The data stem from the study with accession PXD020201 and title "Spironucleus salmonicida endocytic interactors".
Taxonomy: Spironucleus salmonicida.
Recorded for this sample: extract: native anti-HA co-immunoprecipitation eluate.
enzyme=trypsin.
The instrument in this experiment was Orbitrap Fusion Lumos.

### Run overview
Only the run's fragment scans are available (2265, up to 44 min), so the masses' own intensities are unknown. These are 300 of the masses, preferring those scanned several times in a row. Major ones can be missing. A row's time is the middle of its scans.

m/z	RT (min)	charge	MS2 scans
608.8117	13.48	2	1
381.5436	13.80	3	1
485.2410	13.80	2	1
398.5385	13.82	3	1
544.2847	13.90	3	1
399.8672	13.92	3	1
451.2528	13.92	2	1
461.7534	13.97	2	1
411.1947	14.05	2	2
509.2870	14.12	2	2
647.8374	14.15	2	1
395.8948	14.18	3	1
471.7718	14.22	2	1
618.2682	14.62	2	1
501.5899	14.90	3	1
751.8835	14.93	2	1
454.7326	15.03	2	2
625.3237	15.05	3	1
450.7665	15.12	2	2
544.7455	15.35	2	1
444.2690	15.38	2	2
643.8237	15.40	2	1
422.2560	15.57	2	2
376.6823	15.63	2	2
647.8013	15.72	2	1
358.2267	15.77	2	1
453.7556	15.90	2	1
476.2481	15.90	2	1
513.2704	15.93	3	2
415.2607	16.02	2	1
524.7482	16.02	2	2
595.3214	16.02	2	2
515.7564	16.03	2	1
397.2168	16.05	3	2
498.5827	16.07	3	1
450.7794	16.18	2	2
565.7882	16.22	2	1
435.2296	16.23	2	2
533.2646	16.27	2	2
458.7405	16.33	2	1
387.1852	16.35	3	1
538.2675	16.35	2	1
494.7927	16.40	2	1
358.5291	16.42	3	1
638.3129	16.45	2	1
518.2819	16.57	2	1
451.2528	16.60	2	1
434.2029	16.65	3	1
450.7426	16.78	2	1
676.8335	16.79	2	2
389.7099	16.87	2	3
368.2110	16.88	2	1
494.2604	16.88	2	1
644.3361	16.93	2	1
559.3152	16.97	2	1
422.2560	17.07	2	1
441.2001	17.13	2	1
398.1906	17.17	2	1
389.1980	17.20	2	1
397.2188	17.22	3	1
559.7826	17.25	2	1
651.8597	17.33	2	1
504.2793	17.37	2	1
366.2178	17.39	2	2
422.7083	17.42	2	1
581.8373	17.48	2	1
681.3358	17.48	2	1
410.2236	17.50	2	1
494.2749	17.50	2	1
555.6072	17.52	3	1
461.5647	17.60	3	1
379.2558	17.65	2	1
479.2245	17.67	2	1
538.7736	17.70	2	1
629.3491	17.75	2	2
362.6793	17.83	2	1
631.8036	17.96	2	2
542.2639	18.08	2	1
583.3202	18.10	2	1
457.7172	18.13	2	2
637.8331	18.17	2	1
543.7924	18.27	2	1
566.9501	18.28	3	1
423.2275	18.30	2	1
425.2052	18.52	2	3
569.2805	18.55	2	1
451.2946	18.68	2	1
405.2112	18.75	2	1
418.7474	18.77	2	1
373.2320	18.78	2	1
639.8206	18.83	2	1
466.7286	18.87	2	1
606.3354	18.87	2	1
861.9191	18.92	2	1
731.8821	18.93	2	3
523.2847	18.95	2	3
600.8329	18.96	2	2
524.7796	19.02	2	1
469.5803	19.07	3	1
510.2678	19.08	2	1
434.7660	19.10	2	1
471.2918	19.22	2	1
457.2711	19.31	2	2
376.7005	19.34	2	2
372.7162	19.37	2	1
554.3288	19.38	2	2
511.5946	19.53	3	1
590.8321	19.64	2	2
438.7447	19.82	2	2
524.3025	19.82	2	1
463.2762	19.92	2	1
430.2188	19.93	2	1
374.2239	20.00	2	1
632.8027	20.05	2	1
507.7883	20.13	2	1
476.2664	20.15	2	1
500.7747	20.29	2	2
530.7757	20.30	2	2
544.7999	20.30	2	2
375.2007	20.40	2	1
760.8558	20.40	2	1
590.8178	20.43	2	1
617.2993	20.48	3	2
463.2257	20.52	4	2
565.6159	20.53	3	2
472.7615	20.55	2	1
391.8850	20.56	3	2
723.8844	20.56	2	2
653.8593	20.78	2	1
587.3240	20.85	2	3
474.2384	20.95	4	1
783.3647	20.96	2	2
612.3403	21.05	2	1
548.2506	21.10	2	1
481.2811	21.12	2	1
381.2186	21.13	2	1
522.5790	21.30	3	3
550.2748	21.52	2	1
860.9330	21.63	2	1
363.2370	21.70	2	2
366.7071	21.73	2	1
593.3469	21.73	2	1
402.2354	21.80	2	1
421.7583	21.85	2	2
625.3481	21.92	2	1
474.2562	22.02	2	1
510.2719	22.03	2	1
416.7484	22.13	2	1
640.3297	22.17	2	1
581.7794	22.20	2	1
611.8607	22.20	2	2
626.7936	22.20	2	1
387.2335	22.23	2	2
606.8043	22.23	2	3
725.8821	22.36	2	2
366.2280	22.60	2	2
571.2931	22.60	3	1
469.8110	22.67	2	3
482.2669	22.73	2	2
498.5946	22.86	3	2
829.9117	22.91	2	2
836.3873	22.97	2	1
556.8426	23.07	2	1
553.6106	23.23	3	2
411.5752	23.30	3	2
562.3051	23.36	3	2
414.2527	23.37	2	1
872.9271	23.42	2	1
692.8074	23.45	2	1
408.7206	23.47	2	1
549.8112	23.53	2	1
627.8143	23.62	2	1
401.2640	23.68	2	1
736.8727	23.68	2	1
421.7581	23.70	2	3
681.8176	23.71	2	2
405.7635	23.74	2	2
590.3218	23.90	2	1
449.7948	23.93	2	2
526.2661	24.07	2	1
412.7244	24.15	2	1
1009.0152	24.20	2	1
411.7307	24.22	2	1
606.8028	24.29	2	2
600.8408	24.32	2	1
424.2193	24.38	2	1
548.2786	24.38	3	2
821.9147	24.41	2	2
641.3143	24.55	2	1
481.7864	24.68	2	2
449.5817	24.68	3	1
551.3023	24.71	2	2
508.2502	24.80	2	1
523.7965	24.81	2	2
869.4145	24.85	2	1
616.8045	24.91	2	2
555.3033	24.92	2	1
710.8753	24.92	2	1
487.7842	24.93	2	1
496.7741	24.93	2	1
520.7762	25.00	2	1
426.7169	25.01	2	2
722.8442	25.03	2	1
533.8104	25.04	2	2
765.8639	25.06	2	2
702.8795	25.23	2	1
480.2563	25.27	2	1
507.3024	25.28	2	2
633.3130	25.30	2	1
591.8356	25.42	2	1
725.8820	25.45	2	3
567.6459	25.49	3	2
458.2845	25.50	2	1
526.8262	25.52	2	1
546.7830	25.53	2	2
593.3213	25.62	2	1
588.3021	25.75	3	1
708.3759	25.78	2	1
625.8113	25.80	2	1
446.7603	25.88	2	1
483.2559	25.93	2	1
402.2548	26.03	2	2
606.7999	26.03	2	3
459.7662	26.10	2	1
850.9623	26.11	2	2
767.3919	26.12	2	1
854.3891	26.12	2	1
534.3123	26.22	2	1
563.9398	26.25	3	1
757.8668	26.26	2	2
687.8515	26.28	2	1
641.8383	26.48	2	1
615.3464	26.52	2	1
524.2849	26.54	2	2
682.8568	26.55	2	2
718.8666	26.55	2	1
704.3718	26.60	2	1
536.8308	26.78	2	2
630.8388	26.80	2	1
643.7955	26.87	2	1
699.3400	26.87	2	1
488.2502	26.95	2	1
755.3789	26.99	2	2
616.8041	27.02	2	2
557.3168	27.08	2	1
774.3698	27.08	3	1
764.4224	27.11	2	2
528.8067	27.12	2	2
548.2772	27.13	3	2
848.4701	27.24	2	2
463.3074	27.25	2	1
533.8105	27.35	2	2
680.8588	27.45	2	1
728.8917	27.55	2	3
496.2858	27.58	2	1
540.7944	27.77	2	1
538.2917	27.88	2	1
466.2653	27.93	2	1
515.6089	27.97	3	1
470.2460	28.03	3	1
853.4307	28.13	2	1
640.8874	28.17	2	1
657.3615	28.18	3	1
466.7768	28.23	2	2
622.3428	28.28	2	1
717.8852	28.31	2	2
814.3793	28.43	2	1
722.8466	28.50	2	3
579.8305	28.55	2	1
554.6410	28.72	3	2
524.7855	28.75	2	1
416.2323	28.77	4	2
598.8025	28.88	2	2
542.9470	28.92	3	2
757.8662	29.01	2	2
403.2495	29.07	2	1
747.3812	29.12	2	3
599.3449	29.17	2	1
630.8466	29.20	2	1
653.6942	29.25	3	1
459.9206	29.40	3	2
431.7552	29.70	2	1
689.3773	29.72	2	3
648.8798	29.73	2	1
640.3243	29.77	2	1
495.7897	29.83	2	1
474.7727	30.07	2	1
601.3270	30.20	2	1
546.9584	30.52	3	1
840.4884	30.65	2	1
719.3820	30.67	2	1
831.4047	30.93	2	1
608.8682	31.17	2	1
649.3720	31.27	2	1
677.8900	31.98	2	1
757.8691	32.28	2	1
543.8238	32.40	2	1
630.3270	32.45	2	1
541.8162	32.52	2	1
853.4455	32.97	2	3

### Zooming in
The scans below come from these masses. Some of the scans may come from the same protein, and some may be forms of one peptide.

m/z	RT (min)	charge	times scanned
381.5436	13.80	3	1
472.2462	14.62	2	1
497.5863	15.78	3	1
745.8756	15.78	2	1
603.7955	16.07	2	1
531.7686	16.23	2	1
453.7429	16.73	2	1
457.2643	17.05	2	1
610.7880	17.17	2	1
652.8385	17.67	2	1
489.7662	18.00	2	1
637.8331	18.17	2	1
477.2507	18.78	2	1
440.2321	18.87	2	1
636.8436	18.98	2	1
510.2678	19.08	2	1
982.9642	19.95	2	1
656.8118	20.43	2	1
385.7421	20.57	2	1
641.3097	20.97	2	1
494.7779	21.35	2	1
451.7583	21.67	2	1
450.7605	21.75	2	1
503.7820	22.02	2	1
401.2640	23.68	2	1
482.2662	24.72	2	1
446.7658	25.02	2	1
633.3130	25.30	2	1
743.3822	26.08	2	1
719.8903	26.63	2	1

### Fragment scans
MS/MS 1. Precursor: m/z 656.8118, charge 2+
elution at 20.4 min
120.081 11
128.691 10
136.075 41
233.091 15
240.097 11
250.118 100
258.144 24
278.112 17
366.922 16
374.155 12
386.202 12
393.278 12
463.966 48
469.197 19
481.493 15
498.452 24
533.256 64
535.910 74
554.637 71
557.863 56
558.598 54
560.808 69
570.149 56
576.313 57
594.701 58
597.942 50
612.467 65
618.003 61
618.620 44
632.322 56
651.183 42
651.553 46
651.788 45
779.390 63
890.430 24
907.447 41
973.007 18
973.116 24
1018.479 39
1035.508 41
Peak labels: 120.081 (immonium F); 136.075 (immonium Y); 250.118 (a2+); 258.144 (y2-NH3+); 278.112 (b2+); 386.202 (y3-H2O+); 533.256 (y4+); 632.322 (y5+); 779.390 (y6+); 890.430 (y7-NH3+); 907.447 (y7+); 1018.479 (y8-NH3+); 1035.508 (y8+)
First choice: NYQQFVEEQK [high, 99%]
Source protein: Uncharacterized protein (SS50377_20112, A0A9P8LYL9)

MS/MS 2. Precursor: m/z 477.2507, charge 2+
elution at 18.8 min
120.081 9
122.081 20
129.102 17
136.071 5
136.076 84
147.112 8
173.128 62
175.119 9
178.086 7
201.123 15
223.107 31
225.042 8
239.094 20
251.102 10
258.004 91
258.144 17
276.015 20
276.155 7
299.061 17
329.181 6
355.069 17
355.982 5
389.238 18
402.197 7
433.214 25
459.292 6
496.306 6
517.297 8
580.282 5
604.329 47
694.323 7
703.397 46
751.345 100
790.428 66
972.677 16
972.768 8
Peak labels: 129.102 (y1-H2O+); 136.076 (immonium Y); 147.112 (y1+); 223.107 (a2+); 251.102 (b2+); 258.144 (y2-H2O+); 276.155 (y2+); 329.181 (internal SQI); 389.238 (y3+); 402.197 (internal SVSQ); 517.297 (y4+); 604.329 (y5+); 703.397 (y6+); 790.428 (y7+)
First choice: YSVSQIEK [high, 99%]
Source protein: Uncharacterized protein (SS50377_20112, A0A9P8LYL9)

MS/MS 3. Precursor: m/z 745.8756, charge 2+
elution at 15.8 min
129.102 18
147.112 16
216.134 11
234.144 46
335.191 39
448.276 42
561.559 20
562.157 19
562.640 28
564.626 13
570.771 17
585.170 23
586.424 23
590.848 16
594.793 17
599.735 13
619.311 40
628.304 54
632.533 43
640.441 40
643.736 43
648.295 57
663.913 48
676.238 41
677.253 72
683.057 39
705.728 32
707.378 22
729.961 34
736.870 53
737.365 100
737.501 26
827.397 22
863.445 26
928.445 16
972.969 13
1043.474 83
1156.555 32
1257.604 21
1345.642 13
Peak labels: 129.102 (y1-H2O+); 147.112 (y1+); 216.134 (y2-H2O+); 234.144 (y2+); 335.191 (y3+); 448.276 (y4+); 594.793 (y11-H2O++); 628.304 (b5+); 736.870 (parent-H2O++); 737.365 (parent-NH3++); 827.397 (b7+); 863.445 (y8+); 928.445 (b8+); 1043.474 (b9+); 1156.555 (b10+); 1257.604 (b11+)
First choice: QRVEDAQTDLTSK [high, 99%]
Source protein: Uncharacterized protein (SS50377_22214, A0A9P8S0Y4)

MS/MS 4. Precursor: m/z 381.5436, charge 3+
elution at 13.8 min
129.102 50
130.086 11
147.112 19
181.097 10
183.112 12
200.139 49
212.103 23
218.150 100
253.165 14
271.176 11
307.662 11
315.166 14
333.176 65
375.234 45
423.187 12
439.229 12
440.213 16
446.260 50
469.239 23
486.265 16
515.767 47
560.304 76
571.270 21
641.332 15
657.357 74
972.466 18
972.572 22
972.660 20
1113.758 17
Peak labels: 129.102 (y1-H2O+); 130.086 (y1-NH3+); 147.112 (y1+); 183.112 (b2-NH3+); 200.139 (b2+); 212.103 (internal PN); 218.150 (y2+); 253.165 (b3-H2O+); 271.176 (b3+); 315.166 (y3-H2O+); 333.176 (y3+); 440.213 (internal PNID); 446.260 (y4+); 469.239 (b5-NH3+); 486.265 (b5+); 560.304 (y5+); 657.357 (y6+)
First choice: AKASQPNIDAK [high, 99%]
Source protein: Uncharacterized protein (SS50377_22214, A0A9P8S0Y4)

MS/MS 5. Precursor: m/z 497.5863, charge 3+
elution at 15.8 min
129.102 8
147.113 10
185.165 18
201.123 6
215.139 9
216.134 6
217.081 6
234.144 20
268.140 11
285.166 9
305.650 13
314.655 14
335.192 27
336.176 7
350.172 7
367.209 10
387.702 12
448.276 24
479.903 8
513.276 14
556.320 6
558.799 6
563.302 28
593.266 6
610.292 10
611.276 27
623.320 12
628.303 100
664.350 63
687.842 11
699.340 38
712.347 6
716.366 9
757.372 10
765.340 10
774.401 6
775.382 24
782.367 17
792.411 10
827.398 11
Same neutral mass as scan 3, at another charge and at about the same time. Recurring here: that scan's b5+, b7+, y1+, y2+, y3+ and y4+.
Peak labels: 129.102 (y1-H2O+); 147.113 (y1+); 215.139 (internal LT); 216.134 (y2-H2O+); 217.081 (internal TD); 234.144 (y2+); 268.140 (b2-NH3+); 285.166 (b2+); 305.650 (b5-H2O++); 314.655 (b5++); 335.192 (y3+); 350.172 (b6++); 367.209 (b3-NH3+); 387.702 (y7-H2O++); 448.276 (y4+); 513.276 (b4+); 563.302 (y5+); 610.292 (b5-H2O+); 611.276 (b5-NH3+); 628.303 (b5+); 664.350 (y6+); 699.340 (b6+); 774.401 (y7-H2O+); 775.382 (y7-NH3+); 792.411 (y7+); 827.398 (b7+)
First choice: QRVEDAQTDLTSK [high, 99%]
Source protein: Uncharacterized protein (SS50377_22214, A0A9P8S0Y4)

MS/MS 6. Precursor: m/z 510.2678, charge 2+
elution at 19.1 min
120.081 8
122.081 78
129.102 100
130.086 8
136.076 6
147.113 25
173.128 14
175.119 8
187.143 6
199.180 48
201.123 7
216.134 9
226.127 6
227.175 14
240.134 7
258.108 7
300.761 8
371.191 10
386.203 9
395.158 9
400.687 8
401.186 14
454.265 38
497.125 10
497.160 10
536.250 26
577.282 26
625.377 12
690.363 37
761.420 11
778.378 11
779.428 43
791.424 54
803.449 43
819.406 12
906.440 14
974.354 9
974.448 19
Peak labels: 129.102 (y1-H2O+); 130.086 (y1-NH3+); 147.113 (y1+); 173.128 (a2+); 201.123 (b2+); 577.282 (y5+); 690.363 (y6+); 819.406 (y7+); 906.440 (y8+)
First choice: LSEIEDSVK [fairly high, 90%]
Source protein: Uncharacterized protein (SS50377_20112, A0A9P8LYL9)

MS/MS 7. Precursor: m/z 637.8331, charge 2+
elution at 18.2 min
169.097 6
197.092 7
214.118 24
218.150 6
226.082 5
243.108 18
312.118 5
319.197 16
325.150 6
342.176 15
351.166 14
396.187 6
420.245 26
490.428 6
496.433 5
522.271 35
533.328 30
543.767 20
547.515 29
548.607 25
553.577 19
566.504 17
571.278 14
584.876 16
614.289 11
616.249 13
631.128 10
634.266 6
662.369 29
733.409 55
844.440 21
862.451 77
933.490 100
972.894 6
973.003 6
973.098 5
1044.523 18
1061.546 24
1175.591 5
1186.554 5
Peak labels: 197.092 (b2-NH3+); 214.118 (b2+); 218.150 (y2+); 243.108 (internal NQ); 319.197 (y3+); 325.150 (b3-NH3+); 342.176 (b3+); 396.187 (b4-NH3+); 420.245 (y4+); 522.271 (y10-H2O++); 533.328 (y5+); 662.369 (y6+); 733.409 (y7+); 844.440 (y8-H2O+); 862.451 (y8+); 933.490 (y9+); 1044.523 (y10-NH3+); 1061.546 (y10+); 1175.591 (y11+)
First choice: VNQAEAELTTAK [high, 99%]
Source protein: Uncharacterized protein (SS50377_22214, A0A9P8S0Y4)

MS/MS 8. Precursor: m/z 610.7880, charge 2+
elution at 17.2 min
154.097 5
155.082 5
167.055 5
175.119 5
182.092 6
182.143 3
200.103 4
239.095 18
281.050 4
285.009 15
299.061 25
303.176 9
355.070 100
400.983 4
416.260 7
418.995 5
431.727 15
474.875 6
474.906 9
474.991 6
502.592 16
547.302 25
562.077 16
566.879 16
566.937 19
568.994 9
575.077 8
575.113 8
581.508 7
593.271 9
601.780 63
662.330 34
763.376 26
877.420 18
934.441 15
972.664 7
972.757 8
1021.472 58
Peak labels: 175.119 (y1+); 182.092 (b2-H2O+); 200.103 (b2+); 303.176 (y2+); 416.260 (y3+); 547.302 (y4+); 601.780 (parent-H2O++); 662.330 (y5+); 763.376 (y6+); 877.420 (y7+); 934.441 (y8+); 1021.472 (y9+)
First choice: QASGNTDMLQR [high, 99%]
Source protein: Uncharacterized protein (SS50377_24740, A0A9P8RX48)

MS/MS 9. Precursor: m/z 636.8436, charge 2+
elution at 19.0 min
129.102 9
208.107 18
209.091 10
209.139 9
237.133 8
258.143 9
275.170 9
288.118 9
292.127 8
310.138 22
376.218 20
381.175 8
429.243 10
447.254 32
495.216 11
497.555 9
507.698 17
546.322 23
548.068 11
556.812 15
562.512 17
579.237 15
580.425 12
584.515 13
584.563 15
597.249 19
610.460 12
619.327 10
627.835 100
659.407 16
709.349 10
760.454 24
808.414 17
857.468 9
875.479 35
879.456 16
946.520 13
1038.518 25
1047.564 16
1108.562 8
Peak labels: 129.102 (y1-H2O+); 208.107 (b2-H2O+); 209.091 (b2-NH3+); 258.143 (y2-NH3+); 275.170 (y2+); 288.118 (internal TAD); 310.138 (b3-NH3+); 376.218 (y3+); 381.175 (b4-NH3+); 429.243 (y4-H2O+); 447.254 (y4+); 495.216 (b5-H2O+); 546.322 (y5+); 597.249 (b6-NH3+); 627.835 (parent-H2O++); 659.407 (y6+); 709.349 (b7-H2O+); 760.454 (y7+); 808.414 (b8-H2O+); 857.468 (y8-H2O+); 875.479 (y8+); 879.456 (b9-H2O+); 946.520 (y9+); 1047.564 (y10+); 1108.562 (b11-H2O+)
First choice: QPTADTLVATQK [high, 99%]
Source protein: Uncharacterized protein (SS50377_22214, A0A9P8S0Y4)

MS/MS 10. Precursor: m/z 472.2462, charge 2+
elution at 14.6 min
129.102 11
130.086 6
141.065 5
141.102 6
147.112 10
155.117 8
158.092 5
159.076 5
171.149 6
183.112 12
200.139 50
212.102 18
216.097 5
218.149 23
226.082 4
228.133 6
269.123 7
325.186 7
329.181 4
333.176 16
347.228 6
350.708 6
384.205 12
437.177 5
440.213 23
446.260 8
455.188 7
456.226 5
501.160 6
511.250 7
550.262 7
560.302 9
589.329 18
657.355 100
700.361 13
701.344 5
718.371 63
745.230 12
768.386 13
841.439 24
Relative to scan 4, the neutral mass is about 199.13 Da lighter. The peaks in common include that scan's y1+, y2+, y3+, y4+, y5+ and y6+.
Peak labels: 129.102 (y1-H2O+); 130.086 (y1-NH3+); 141.065 (b2-H2O+); 147.112 (y1+); 159.076 (b2+); 200.139 (y2-H2O+); 218.149 (y2+); 269.123 (b3-H2O+); 325.186 (internal PNI); 329.181 (y6++); 333.176 (y3+); 384.205 (y7-H2O++); 440.213 (internal PNID); 446.260 (y4+); 511.250 (internal PNIDA); 560.302 (y5+); 657.355 (y6+); 768.386 (y7-NH3+)
First choice: ASQPNIDAK [high, 99%]
Source protein: Uncharacterized protein (SS50377_22214, A0A9P8S0Y4)

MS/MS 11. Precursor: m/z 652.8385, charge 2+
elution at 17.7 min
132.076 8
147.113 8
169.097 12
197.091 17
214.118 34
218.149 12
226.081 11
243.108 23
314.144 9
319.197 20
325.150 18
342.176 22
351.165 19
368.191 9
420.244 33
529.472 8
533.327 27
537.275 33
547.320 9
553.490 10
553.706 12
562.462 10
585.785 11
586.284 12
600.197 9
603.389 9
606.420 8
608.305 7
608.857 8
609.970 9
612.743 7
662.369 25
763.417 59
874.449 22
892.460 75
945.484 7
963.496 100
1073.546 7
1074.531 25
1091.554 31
Peak labels: 147.113 (y1+); 197.091 (b2-NH3+); 214.118 (b2+); 218.149 (y2+); 243.108 (internal NQ); 314.144 (internal NQA); 319.197 (y3+); 325.150 (b3-NH3+); 342.176 (b3+); 420.244 (y4+); 533.327 (y5+); 537.275 (y10-H2O++); 662.369 (y6+); 763.417 (y7+); 874.449 (y8-H2O+); 892.460 (y8+); 945.484 (y9-H2O+); 963.496 (y9+); 1073.546 (y10-H2O+); 1074.531 (y10-NH3+); 1091.554 (y10+)
First choice: VNQAETELTTAK [high, 99%]
Source protein: Uncharacterized protein (SS50377_22214, A0A9P8S0Y4)

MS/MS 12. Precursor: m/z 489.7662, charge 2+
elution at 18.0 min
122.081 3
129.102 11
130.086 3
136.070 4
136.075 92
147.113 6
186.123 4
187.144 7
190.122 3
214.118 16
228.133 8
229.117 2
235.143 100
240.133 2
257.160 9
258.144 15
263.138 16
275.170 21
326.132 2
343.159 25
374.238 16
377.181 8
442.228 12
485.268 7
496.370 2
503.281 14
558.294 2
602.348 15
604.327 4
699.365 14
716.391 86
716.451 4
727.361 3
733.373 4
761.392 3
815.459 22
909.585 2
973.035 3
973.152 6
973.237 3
Peak labels: 129.102 (y1-H2O+); 130.086 (y1-NH3+); 136.075 (immonium Y); 147.113 (y1+); 186.123 (internal VN-CO); 214.118 (internal VN); 228.133 (internal VQ); 229.117 (internal VE); 235.143 (a2+); 257.160 (y2-H2O+); 258.144 (y2-NH3+); 263.138 (b2+); 275.170 (y2+); 343.159 (internal NVE); 374.238 (y3+); 377.181 (b3+); 442.228 (internal VNVE); 485.268 (y4-H2O+); 503.281 (y4+); 602.348 (y5+); 699.365 (y6-NH3+); 716.391 (y6+); 815.459 (y7+)
First choice: YVNVEVQK [high, 99%]
Source protein: Uncharacterized protein (SS50377_20112, A0A9P8LYL9)

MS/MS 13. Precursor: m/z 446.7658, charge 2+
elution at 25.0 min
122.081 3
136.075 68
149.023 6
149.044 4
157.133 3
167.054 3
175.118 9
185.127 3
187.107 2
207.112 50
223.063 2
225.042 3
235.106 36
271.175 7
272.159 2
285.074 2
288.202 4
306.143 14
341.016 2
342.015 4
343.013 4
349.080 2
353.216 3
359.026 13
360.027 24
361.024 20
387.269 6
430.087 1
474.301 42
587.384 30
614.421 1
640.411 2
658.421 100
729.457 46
Peak labels: 136.075 (immonium Y); 157.133 (internal AL-CO); 175.118 (y1+); 185.127 (internal AL); 187.107 (internal SV); 207.112 (a2+); 235.106 (b2+); 271.175 (y2-NH3+); 272.159 (internal ALS); 288.202 (y2+); 306.143 (b3+); 387.269 (y3+); 474.301 (y4+); 587.384 (y5+); 640.411 (y6-H2O+); 658.421 (y6+); 729.457 (y7+)
First choice: YAALSVIR [high, 99%]
Source protein: Uncharacterized protein (SS50377_22214, A0A9P8S0Y4)

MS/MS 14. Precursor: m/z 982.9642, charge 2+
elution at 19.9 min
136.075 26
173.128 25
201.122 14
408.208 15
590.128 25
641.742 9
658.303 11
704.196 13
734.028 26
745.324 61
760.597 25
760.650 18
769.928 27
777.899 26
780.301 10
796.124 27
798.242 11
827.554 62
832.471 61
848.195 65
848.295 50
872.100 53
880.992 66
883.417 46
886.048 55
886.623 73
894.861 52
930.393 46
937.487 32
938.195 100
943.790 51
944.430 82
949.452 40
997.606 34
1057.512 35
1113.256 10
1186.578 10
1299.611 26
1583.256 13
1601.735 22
Peak labels: 136.075 (immonium Y); 173.128 (a2+); 201.122 (b2+); 408.208 (y4+); 658.303 (y6+); 944.430 (y9+); 1057.512 (y10+); 1299.611 (y12+); 1601.735 (y15+)
First choice: SIYSSQNQLAQSSYSSSK [fairly high, 90%]
Source protein: Uncharacterized protein (SS50377_20112, A0A9P8LYL9)

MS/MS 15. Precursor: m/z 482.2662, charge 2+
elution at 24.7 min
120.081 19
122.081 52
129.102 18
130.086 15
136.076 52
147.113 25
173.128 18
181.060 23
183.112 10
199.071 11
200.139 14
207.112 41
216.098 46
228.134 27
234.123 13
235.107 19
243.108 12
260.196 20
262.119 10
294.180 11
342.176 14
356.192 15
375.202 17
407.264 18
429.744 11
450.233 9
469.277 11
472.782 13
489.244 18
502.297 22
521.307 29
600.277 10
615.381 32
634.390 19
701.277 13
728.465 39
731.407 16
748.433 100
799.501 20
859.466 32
Peak labels: 120.081 (immonium F); 129.102 (y1-H2O+); 130.086 (y1-NH3+); 147.113 (y1+); 199.071 (b2-NH3+); 216.098 (b2+); 260.196 (y2+); 342.176 (internal NLN); 356.192 (internal QNL); 375.202 (internal LNF); 407.264 (y3+); 489.244 (internal NLNF); 521.307 (y4+); 634.390 (y5+); 731.407 (y6-NH3+); 748.433 (y6+); 859.466 (y7-NH3+)
First choice: SQNLNFLK [high, 99%]
Source protein: Uncharacterized protein (SS50377_20112, A0A9P8LYL9)

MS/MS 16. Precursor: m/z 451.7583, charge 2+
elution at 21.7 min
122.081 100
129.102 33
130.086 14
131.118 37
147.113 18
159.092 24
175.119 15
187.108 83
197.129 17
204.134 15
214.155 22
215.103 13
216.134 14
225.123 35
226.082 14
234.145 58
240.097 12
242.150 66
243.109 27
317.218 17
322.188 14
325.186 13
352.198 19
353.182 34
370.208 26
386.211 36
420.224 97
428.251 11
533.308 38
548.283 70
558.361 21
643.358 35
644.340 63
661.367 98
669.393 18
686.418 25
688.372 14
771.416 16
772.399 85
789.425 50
Peak labels: 129.102 (y1-H2O+); 130.086 (y1-NH3+); 147.113 (y1+); 159.092 (immonium W); 214.155 (a2+); 216.134 (y2-H2O+); 225.123 (b2-NH3+); 234.145 (y2+); 242.150 (b2+); 352.198 (b3-H2O+); 353.182 (b3-NH3+); 370.208 (b3+); 386.211 (y6-H2O++); 420.224 (y3+); 533.308 (y4+); 643.358 (y5-H2O+); 644.340 (y5-NH3+); 661.367 (y5+); 771.416 (y6-H2O+); 772.399 (y6-NH3+); 789.425 (y6+)
First choice: IQQIWSK [high, 99%]
Source protein: Uncharacterized protein (SS50377_20112, A0A9P8LYL9)

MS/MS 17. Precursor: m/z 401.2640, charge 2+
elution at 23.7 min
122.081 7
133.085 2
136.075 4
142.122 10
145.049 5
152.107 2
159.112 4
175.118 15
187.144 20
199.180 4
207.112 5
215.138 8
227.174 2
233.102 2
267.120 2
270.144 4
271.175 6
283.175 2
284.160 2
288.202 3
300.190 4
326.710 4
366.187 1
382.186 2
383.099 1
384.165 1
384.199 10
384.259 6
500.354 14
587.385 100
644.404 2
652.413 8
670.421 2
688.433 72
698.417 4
Peak labels: 175.118 (y1+); 187.144 (a2+); 199.180 (internal LI-CO); 215.138 (b2+); 227.174 (internal LI); 271.175 (y2-NH3+); 284.160 (b3-H2O+); 288.202 (y2+); 300.190 (internal SVL); 384.259 (y3-NH3+); 500.354 (y4+); 587.385 (y5+); 670.421 (y6-H2O+); 688.433 (y6+)
First choice: ITSVLIR [high, 99%]
Source protein: Uncharacterized protein (SS50377_20112, A0A9P8LYL9)

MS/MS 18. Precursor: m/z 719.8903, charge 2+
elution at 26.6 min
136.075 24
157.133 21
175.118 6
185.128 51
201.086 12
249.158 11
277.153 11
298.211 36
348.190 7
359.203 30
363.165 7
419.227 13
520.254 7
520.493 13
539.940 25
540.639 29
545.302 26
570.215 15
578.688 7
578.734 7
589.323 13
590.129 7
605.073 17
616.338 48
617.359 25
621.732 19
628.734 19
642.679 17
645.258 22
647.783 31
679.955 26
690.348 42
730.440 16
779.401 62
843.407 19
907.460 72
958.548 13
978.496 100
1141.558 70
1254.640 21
Peak labels: 136.075 (immonium Y); 157.133 (a2+); 175.118 (y1+); 185.128 (b2+); 249.158 (internal LY-CO); 277.153 (internal LY); 298.211 (b3+); 348.190 (internal LYA); 359.203 (y3+); 363.165 (internal YAQ); 545.302 (y5+); 616.338 (y6+); 779.401 (y7+); 907.460 (y8+); 978.496 (y9+); 1141.558 (y10+); 1254.640 (y11+)
First choice: ALLYAQYASVSPR [high, 99%]
Source protein: Uncharacterized protein (SS50377_22214, A0A9P8S0Y4)

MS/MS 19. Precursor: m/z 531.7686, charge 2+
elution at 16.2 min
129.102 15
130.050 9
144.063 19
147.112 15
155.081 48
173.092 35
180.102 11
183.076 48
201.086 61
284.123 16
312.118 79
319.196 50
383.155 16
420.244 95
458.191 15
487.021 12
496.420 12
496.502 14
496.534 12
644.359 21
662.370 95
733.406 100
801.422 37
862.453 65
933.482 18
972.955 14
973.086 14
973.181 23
Peak labels: 129.102 (y1-H2O+); 147.112 (y1+); 173.092 (a2+); 183.076 (b2-H2O+); 201.086 (b2+); 312.118 (b3-H2O+); 319.196 (y3+); 383.155 (b4-H2O+); 420.244 (y4+); 644.359 (y6-H2O+); 662.370 (y6+); 733.406 (y7+); 862.453 (y8+); 933.482 (y9+)
First choice: EAEAELTTAK [high, 99%]
Source protein: Uncharacterized protein (SS50377_22214, A0A9P8S0Y4)

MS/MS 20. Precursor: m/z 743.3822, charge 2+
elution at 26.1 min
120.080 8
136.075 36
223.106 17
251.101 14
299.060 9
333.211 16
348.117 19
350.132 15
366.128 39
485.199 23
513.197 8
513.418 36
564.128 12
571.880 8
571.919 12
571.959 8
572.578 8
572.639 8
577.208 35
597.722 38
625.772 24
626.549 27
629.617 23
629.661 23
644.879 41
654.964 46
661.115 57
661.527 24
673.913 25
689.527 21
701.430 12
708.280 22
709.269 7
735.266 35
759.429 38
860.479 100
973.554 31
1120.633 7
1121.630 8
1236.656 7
Peak labels: 120.080 (immonium F); 136.075 (immonium Y); 223.106 (a2+); 251.101 (b2+); 333.211 (y3+); 348.117 (b3-H2O+); 350.132 (internal SDF); 366.128 (b3+); 485.199 (a4+); 513.197 (b4+); 759.429 (y7+); 860.479 (y8+); 973.554 (y9+); 1120.633 (y10+); 1121.630 (y10+ 13C)
First choice: YSDFITGQQISVK [high, 99%]
Source protein: Uncharacterized protein (SS50377_20112, A0A9P8LYL9)

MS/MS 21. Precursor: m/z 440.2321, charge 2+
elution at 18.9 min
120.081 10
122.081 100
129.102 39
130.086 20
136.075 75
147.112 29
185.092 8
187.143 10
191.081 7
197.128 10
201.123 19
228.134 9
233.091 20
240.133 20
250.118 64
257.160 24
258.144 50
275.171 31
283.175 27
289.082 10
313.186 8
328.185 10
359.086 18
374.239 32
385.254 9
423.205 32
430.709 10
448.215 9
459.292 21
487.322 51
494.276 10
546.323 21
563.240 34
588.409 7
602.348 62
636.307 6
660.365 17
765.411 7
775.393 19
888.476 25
Peak labels: 129.102 (y1-H2O+); 130.086 (y1-NH3+); 136.075 (immonium Y); 147.112 (y1+); 228.134 (internal VQ); 250.118 (a2+); 257.160 (y2-H2O+); 258.144 (y2-NH3+); 275.171 (y2+); 328.185 (internal DLV); 374.239 (y3+); 487.322 (y4+); 602.348 (y5+); 765.411 (y6+)
First choice: NYDLVQK [high, 99%]
Source protein: Uncharacterized protein (SS50377_20112, A0A9P8LYL9)

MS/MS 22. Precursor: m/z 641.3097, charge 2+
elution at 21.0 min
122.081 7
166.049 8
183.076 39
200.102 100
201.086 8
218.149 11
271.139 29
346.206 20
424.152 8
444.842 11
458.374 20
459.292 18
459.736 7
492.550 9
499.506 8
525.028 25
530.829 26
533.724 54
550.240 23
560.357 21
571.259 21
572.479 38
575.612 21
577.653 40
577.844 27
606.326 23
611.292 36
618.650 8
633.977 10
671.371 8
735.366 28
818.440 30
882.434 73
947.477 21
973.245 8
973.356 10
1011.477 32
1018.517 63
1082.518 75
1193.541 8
Peak labels: 183.076 (b2-NH3+); 200.102 (b2+); 201.086 (internal AE); 218.149 (y2+); 271.139 (b3+); 346.206 (y3+); 424.152 (internal FEM[Oxidation]); 459.292 (y4+); 606.326 (y5+); 671.371 (y6-CH4SO+); 735.366 (y6+); 818.440 (y7-CH4SO+); 882.434 (y7+); 947.477 (y8-CH4SO+); 1011.477 (y8+); 1018.517 (y9-CH4SO+); 1082.518 (y9+); 1193.541 (y10-NH3+)
First choice: AQAEFEM[Oxidation]LQAK [high, 99%]
Source protein: Uncharacterized protein (SS50377_22214, A0A9P8S0Y4)

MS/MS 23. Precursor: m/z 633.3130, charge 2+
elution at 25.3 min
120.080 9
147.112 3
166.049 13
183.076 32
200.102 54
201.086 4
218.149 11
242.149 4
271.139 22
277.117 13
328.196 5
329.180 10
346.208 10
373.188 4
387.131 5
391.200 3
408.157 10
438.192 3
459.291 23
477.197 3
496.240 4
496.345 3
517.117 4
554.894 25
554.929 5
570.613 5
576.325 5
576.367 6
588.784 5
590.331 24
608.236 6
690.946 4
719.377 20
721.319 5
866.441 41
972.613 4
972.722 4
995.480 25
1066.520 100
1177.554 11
Compared with scan 22, this peptide measures about 15.99 Da lighter. The peaks in common include scan 22's b2+, b3+, y2+, y3+ and y4+. Shifted by that mass: that scan's y5+ to 590.331, y6+ to 719.377, y7+ to 866.441, y8+ to 995.480, y9+ to 1066.520.
Peak labels: 120.080 (immonium F); 147.112 (y1+); 183.076 (b2-NH3+); 200.102 (b2+); 201.086 (internal AE); 218.149 (y2+); 242.149 (internal LQ); 271.139 (b3+); 277.117 (internal EF); 328.196 (y3-H2O+); 329.180 (y3-NH3+); 346.208 (y3+); 373.188 (internal MLQ); 408.157 (internal FEM); 459.291 (y4+); 477.197 (internal AEFE); 588.784 (y10-H2O++); 590.331 (y5+); 719.377 (y6+); 866.441 (y7+); 995.480 (y8+); 1066.520 (y9+); 1177.554 (y10-NH3+)
First choice: AQAEFEMLQAK [high, 99%]
Source protein: Uncharacterized protein (SS50377_22214, A0A9P8S0Y4)

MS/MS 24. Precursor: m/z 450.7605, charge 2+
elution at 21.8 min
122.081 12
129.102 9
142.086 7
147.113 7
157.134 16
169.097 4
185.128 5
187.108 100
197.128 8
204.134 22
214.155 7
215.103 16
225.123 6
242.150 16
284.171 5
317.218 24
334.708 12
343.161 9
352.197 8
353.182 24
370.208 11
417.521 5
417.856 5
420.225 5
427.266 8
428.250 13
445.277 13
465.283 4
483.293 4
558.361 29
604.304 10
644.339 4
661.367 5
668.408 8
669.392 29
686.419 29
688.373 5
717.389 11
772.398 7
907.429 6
Peak labels: 129.102 (y1-H2O+); 147.113 (y1+); 187.108 (a2+); 204.134 (y2+); 215.103 (b2+); 317.218 (y3+); 343.161 (b3+); 427.266 (y4-H2O+); 428.250 (y4-NH3+); 445.277 (y4+); 558.361 (y5+); 669.392 (y6-NH3+); 686.419 (y6+)
First choice: DVQIQIGK [high, 99%]
Source protein: Uncharacterized protein (SS50377_22214, A0A9P8S0Y4)
Probably co-isolated: IQQIWSK, 2+, precursor 451.76. Ions: 242.150 (b2+); 370.208 (b3+); 420.225 (y3+); 483.293 (b4+); 661.367 (y5+)

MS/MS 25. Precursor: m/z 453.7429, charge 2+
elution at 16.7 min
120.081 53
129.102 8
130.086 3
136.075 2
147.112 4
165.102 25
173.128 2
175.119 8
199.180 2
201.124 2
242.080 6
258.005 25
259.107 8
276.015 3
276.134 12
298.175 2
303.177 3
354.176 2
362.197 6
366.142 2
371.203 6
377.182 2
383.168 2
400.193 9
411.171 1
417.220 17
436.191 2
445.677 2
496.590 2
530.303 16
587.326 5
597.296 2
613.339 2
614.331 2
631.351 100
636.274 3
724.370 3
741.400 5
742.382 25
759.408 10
Peak labels: 120.081 (immonium F); 175.119 (y1+); 259.107 (b2-NH3+); 276.134 (b2+); 303.177 (y2+); 371.203 (y6-H2O++); 377.182 (b3+); 400.193 (y3-NH3+); 417.220 (y3+); 530.303 (y4+); 613.339 (y5-H2O+); 631.351 (y5+); 741.400 (y6-H2O+); 742.382 (y6-NH3+); 759.408 (y6+)
First choice: FQTINQR [high, 99%]
Source protein: Uncharacterized protein (SS50377_24740, A0A9P8RX48)

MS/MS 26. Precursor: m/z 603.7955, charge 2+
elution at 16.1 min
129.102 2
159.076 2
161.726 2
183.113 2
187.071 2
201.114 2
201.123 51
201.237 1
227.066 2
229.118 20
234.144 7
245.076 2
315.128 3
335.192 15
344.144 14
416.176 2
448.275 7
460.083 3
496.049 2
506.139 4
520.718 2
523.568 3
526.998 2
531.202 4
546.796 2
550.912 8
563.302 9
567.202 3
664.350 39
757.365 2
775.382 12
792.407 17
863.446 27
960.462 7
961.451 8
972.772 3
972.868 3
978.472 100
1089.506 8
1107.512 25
Relative to scan 3, this peptide measures about 284.16 Da lighter. Recurring here: scan 3's y2+, y3+, y4+ and y8+. Shifted by that mass: scan 3's b5+ to 344.144 (b3+ here).
Peak labels: 129.102 (y1-H2O+); 159.076 (internal DA-CO); 187.071 (internal DA); 201.123 (a2+); 227.066 (internal ED-H2O); 229.118 (b2+); 234.144 (y2+); 245.076 (internal ED); 315.128 (internal DAQ); 335.192 (y3+); 344.144 (b3+); 416.176 (internal DAQT); 448.275 (y4+); 563.302 (y5+); 664.350 (y6+); 775.382 (y7-NH3+); 792.407 (y7+); 863.446 (y8+); 960.462 (y9-H2O+); 961.451 (y9-NH3+); 978.472 (y9+); 1089.506 (y10-H2O+); 1107.512 (y10+)
First choice: VEDAQTDLTSK [high, 99%]
Source protein: Uncharacterized protein (SS50377_22214, A0A9P8S0Y4)

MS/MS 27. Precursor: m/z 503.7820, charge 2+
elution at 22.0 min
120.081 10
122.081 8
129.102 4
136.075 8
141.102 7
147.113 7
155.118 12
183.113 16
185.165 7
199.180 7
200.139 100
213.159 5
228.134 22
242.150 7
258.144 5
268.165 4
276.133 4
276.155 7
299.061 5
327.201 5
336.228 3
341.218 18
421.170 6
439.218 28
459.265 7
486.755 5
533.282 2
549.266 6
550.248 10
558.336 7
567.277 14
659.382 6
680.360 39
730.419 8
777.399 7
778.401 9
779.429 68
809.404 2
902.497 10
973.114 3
Peak labels: 129.102 (y1-H2O+); 136.075 (immonium Y); 147.113 (y1+); 185.165 (internal IV-CO); 200.139 (a2+); 213.159 (internal IV); 228.134 (b2+); 242.150 (internal IQ); 258.144 (y2-H2O+); 276.155 (y2+); 327.201 (b3+); 341.218 (internal VIQ); 421.170 (internal QYE); 439.218 (y3+); 549.266 (y4-H2O+); 550.248 (y4-NH3+); 567.277 (y4+); 680.360 (y5+); 779.429 (y6+)
First choice: NIVIQYEK [high, 99%]
Source protein: Uncharacterized protein (SS50377_22214, A0A9P8S0Y4)

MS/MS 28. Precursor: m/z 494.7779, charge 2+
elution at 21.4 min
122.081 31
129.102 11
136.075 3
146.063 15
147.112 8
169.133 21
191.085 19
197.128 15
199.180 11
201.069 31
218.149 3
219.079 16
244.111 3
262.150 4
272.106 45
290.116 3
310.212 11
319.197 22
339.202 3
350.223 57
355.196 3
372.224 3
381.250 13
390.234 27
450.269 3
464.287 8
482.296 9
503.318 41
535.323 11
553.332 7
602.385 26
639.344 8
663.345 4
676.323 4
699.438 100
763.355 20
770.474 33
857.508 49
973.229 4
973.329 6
Peak labels: 129.102 (y1-H2O+); 147.112 (y1+); 169.133 (internal PV-CO); 191.085 (a2+); 197.128 (internal PV); 201.069 (b2-H2O+); 218.149 (y2+); 219.079 (b2+); 272.106 (b3-H2O+); 290.116 (b3+); 310.212 (internal PVI); 319.197 (y3+); 350.223 (y7++); 355.196 (internal SAPV); 372.224 (y4-H2O+); 381.250 (internal APVI); 390.234 (y4+); 482.296 (internal PVIAT); 503.318 (y5+); 553.332 (internal PVIATA); 602.385 (y6+); 699.438 (y7+); 770.474 (y8+); 857.508 (y9+)
First choice: MSAPVIATAK [high, 99%]
Source protein: Ribosomal protein L13 (SS50377_18978, V6LAZ2)

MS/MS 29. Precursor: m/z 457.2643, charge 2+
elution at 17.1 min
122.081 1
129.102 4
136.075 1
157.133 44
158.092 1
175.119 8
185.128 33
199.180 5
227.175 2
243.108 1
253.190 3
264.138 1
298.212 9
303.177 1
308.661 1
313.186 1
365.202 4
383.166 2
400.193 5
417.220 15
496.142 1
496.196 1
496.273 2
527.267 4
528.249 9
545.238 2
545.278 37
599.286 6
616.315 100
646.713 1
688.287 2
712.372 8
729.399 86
Peak labels: 157.133 (a2+); 158.092 (y1-NH3+); 175.119 (y1+); 185.128 (b2+); 199.180 (internal LL-CO); 227.175 (internal LL); 243.108 (internal QN); 298.212 (b3+); 303.177 (y2+); 308.661 (y5++); 313.186 (internal LAQ); 365.202 (y6++); 400.193 (y3-NH3+); 417.220 (y3+); 527.267 (y4-H2O+); 528.249 (y4-NH3+); 545.278 (y4+); 599.286 (y5-NH3+); 616.315 (y5+); 712.372 (y6-NH3+); 729.399 (y6+)
First choice: ALLAQNQR [high, 99%]
Source protein: Uncharacterized protein (SS50377_20112, A0A9P8LYL9)

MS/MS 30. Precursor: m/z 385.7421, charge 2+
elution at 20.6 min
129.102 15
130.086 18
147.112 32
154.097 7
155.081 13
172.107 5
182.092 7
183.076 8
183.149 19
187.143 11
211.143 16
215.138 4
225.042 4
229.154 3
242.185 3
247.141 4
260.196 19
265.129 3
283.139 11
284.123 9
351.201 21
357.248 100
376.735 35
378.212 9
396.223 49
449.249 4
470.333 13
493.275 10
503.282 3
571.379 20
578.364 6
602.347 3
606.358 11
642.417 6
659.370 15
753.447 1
Peak labels: 129.102 (y1-H2O+); 130.086 (y1-NH3+); 147.112 (y1+); 172.107 (a2+); 182.092 (b2-H2O+); 183.076 (b2-NH3+); 183.149 (internal LP-CO); 187.143 (internal TL-CO); 211.143 (internal LP); 215.138 (internal TL); 242.185 (y2-H2O+); 260.196 (y2+); 283.139 (b3-H2O+); 284.123 (b3-NH3+); 357.248 (y3+); 376.735 (parent-H2O++); 396.223 (b4-H2O+); 470.333 (y4+); 493.275 (b5-H2O+); 571.379 (y5+); 606.358 (b6-H2O+); 642.417 (y6+)
First choice: QATLPLK [low, 50%] / QATIPIK [low, 50%]
These differ only by I and L, which have the same mass.
Source protein: Uncharacterized protein (SS50377_22214, A0A9P8S0Y4)

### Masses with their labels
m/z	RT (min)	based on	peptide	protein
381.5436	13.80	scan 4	AKASQPNIDAK	Uncharacterized protein (A0A9P8S0Y4)
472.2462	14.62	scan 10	ASQPNIDAK	Uncharacterized protein (A0A9P8S0Y4)
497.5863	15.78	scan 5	QRVEDAQTDLTSK	Uncharacterized protein (A0A9P8S0Y4)
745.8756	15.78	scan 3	QRVEDAQTDLTSK	Uncharacterized protein (A0A9P8S0Y4)
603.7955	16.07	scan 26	VEDAQTDLTSK	Uncharacterized protein (A0A9P8S0Y4)
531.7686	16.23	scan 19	EAEAELTTAK	Uncharacterized protein (A0A9P8S0Y4)
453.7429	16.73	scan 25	FQTINQR	Uncharacterized protein (A0A9P8RX48)
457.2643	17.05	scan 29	ALLAQNQR	Uncharacterized protein (A0A9P8LYL9)
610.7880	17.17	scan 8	QASGNTDMLQR	Uncharacterized protein (A0A9P8RX48)
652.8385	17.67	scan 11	VNQAETELTTAK	Uncharacterized protein (A0A9P8S0Y4)
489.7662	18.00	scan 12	YVNVEVQK	Uncharacterized protein (A0A9P8LYL9)
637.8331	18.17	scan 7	VNQAEAELTTAK	Uncharacterized protein (A0A9P8S0Y4)
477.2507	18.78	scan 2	YSVSQIEK	Uncharacterized protein (A0A9P8LYL9)
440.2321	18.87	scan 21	NYDLVQK	Uncharacterized protein (A0A9P8LYL9)
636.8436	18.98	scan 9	QPTADTLVATQK	Uncharacterized protein (A0A9P8S0Y4)
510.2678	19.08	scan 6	LSEIEDSVK	Uncharacterized protein (A0A9P8LYL9)
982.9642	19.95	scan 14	SIYSSQNQLAQSSYSSSK	Uncharacterized protein (A0A9P8LYL9)
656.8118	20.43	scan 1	NYQQFVEEQK	Uncharacterized protein (A0A9P8LYL9)
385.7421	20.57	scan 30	QATLPLK (I or L uncertain)	Uncharacterized protein (A0A9P8S0Y4)
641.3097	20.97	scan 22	AQAEFEM[Oxidation]LQAK	Uncharacterized protein (A0A9P8S0Y4)
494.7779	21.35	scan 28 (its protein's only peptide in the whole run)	MSAPVIATAK	Ribosomal protein L13 (V6LAZ2) (rests on one peptide)
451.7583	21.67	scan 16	IQQIWSK	Uncharacterized protein (A0A9P8LYL9)
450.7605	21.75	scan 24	DVQIQIGK	Uncharacterized protein (A0A9P8S0Y4)
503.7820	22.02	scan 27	NIVIQYEK	Uncharacterized protein (A0A9P8S0Y4)
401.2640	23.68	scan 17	ITSVLIR	Uncharacterized protein (A0A9P8LYL9)
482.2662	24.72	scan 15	SQNLNFLK	Uncharacterized protein (A0A9P8LYL9)
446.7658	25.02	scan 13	YAALSVIR	Uncharacterized protein (A0A9P8S0Y4)
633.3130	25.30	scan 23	AQAEFEMLQAK	Uncharacterized protein (A0A9P8S0Y4)
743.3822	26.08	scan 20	YSDFITGQQISVK	Uncharacterized protein (A0A9P8LYL9)
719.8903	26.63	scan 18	ALLYAQYASVSPR	Uncharacterized protein (A0A9P8S0Y4)

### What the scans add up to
- Scans 1, 2, 6, 12, 14, 15, 16, 17, 20, 21 and 29: 11 peptides of Uncharacterized protein (SS50377_20112, A0A9P8LYL9). These scans cover residues 179-186, 241-248, 732-741, 1264-1270, 1306-1312, 1563-1580, 1947-1968, 1973-1980, 2131-2137 and 2260-2267 of its 2530 residues.
- Scans 3, 4, 5, 7, 9, 10, 11, 13, 18, 19, 22, 23, 24, 26, 27 and 30: 14 peptides of Uncharacterized protein (SS50377_22214, A0A9P8S0Y4). These scans cover residues 1353-1362, 1372-1383, 1428-1439, 1503-1521, 1540-1552, 1591-1601, 1644-1656, 1715-1726, 1757-1764, 1844-1851 and 2110-2116 of its 2368 residues.
- Scans 8 and 25: 2 peptides of Uncharacterized protein (SS50377_24740, A0A9P8RX48). These scans cover residues 515-521 and 584-594 of its 1465 residues.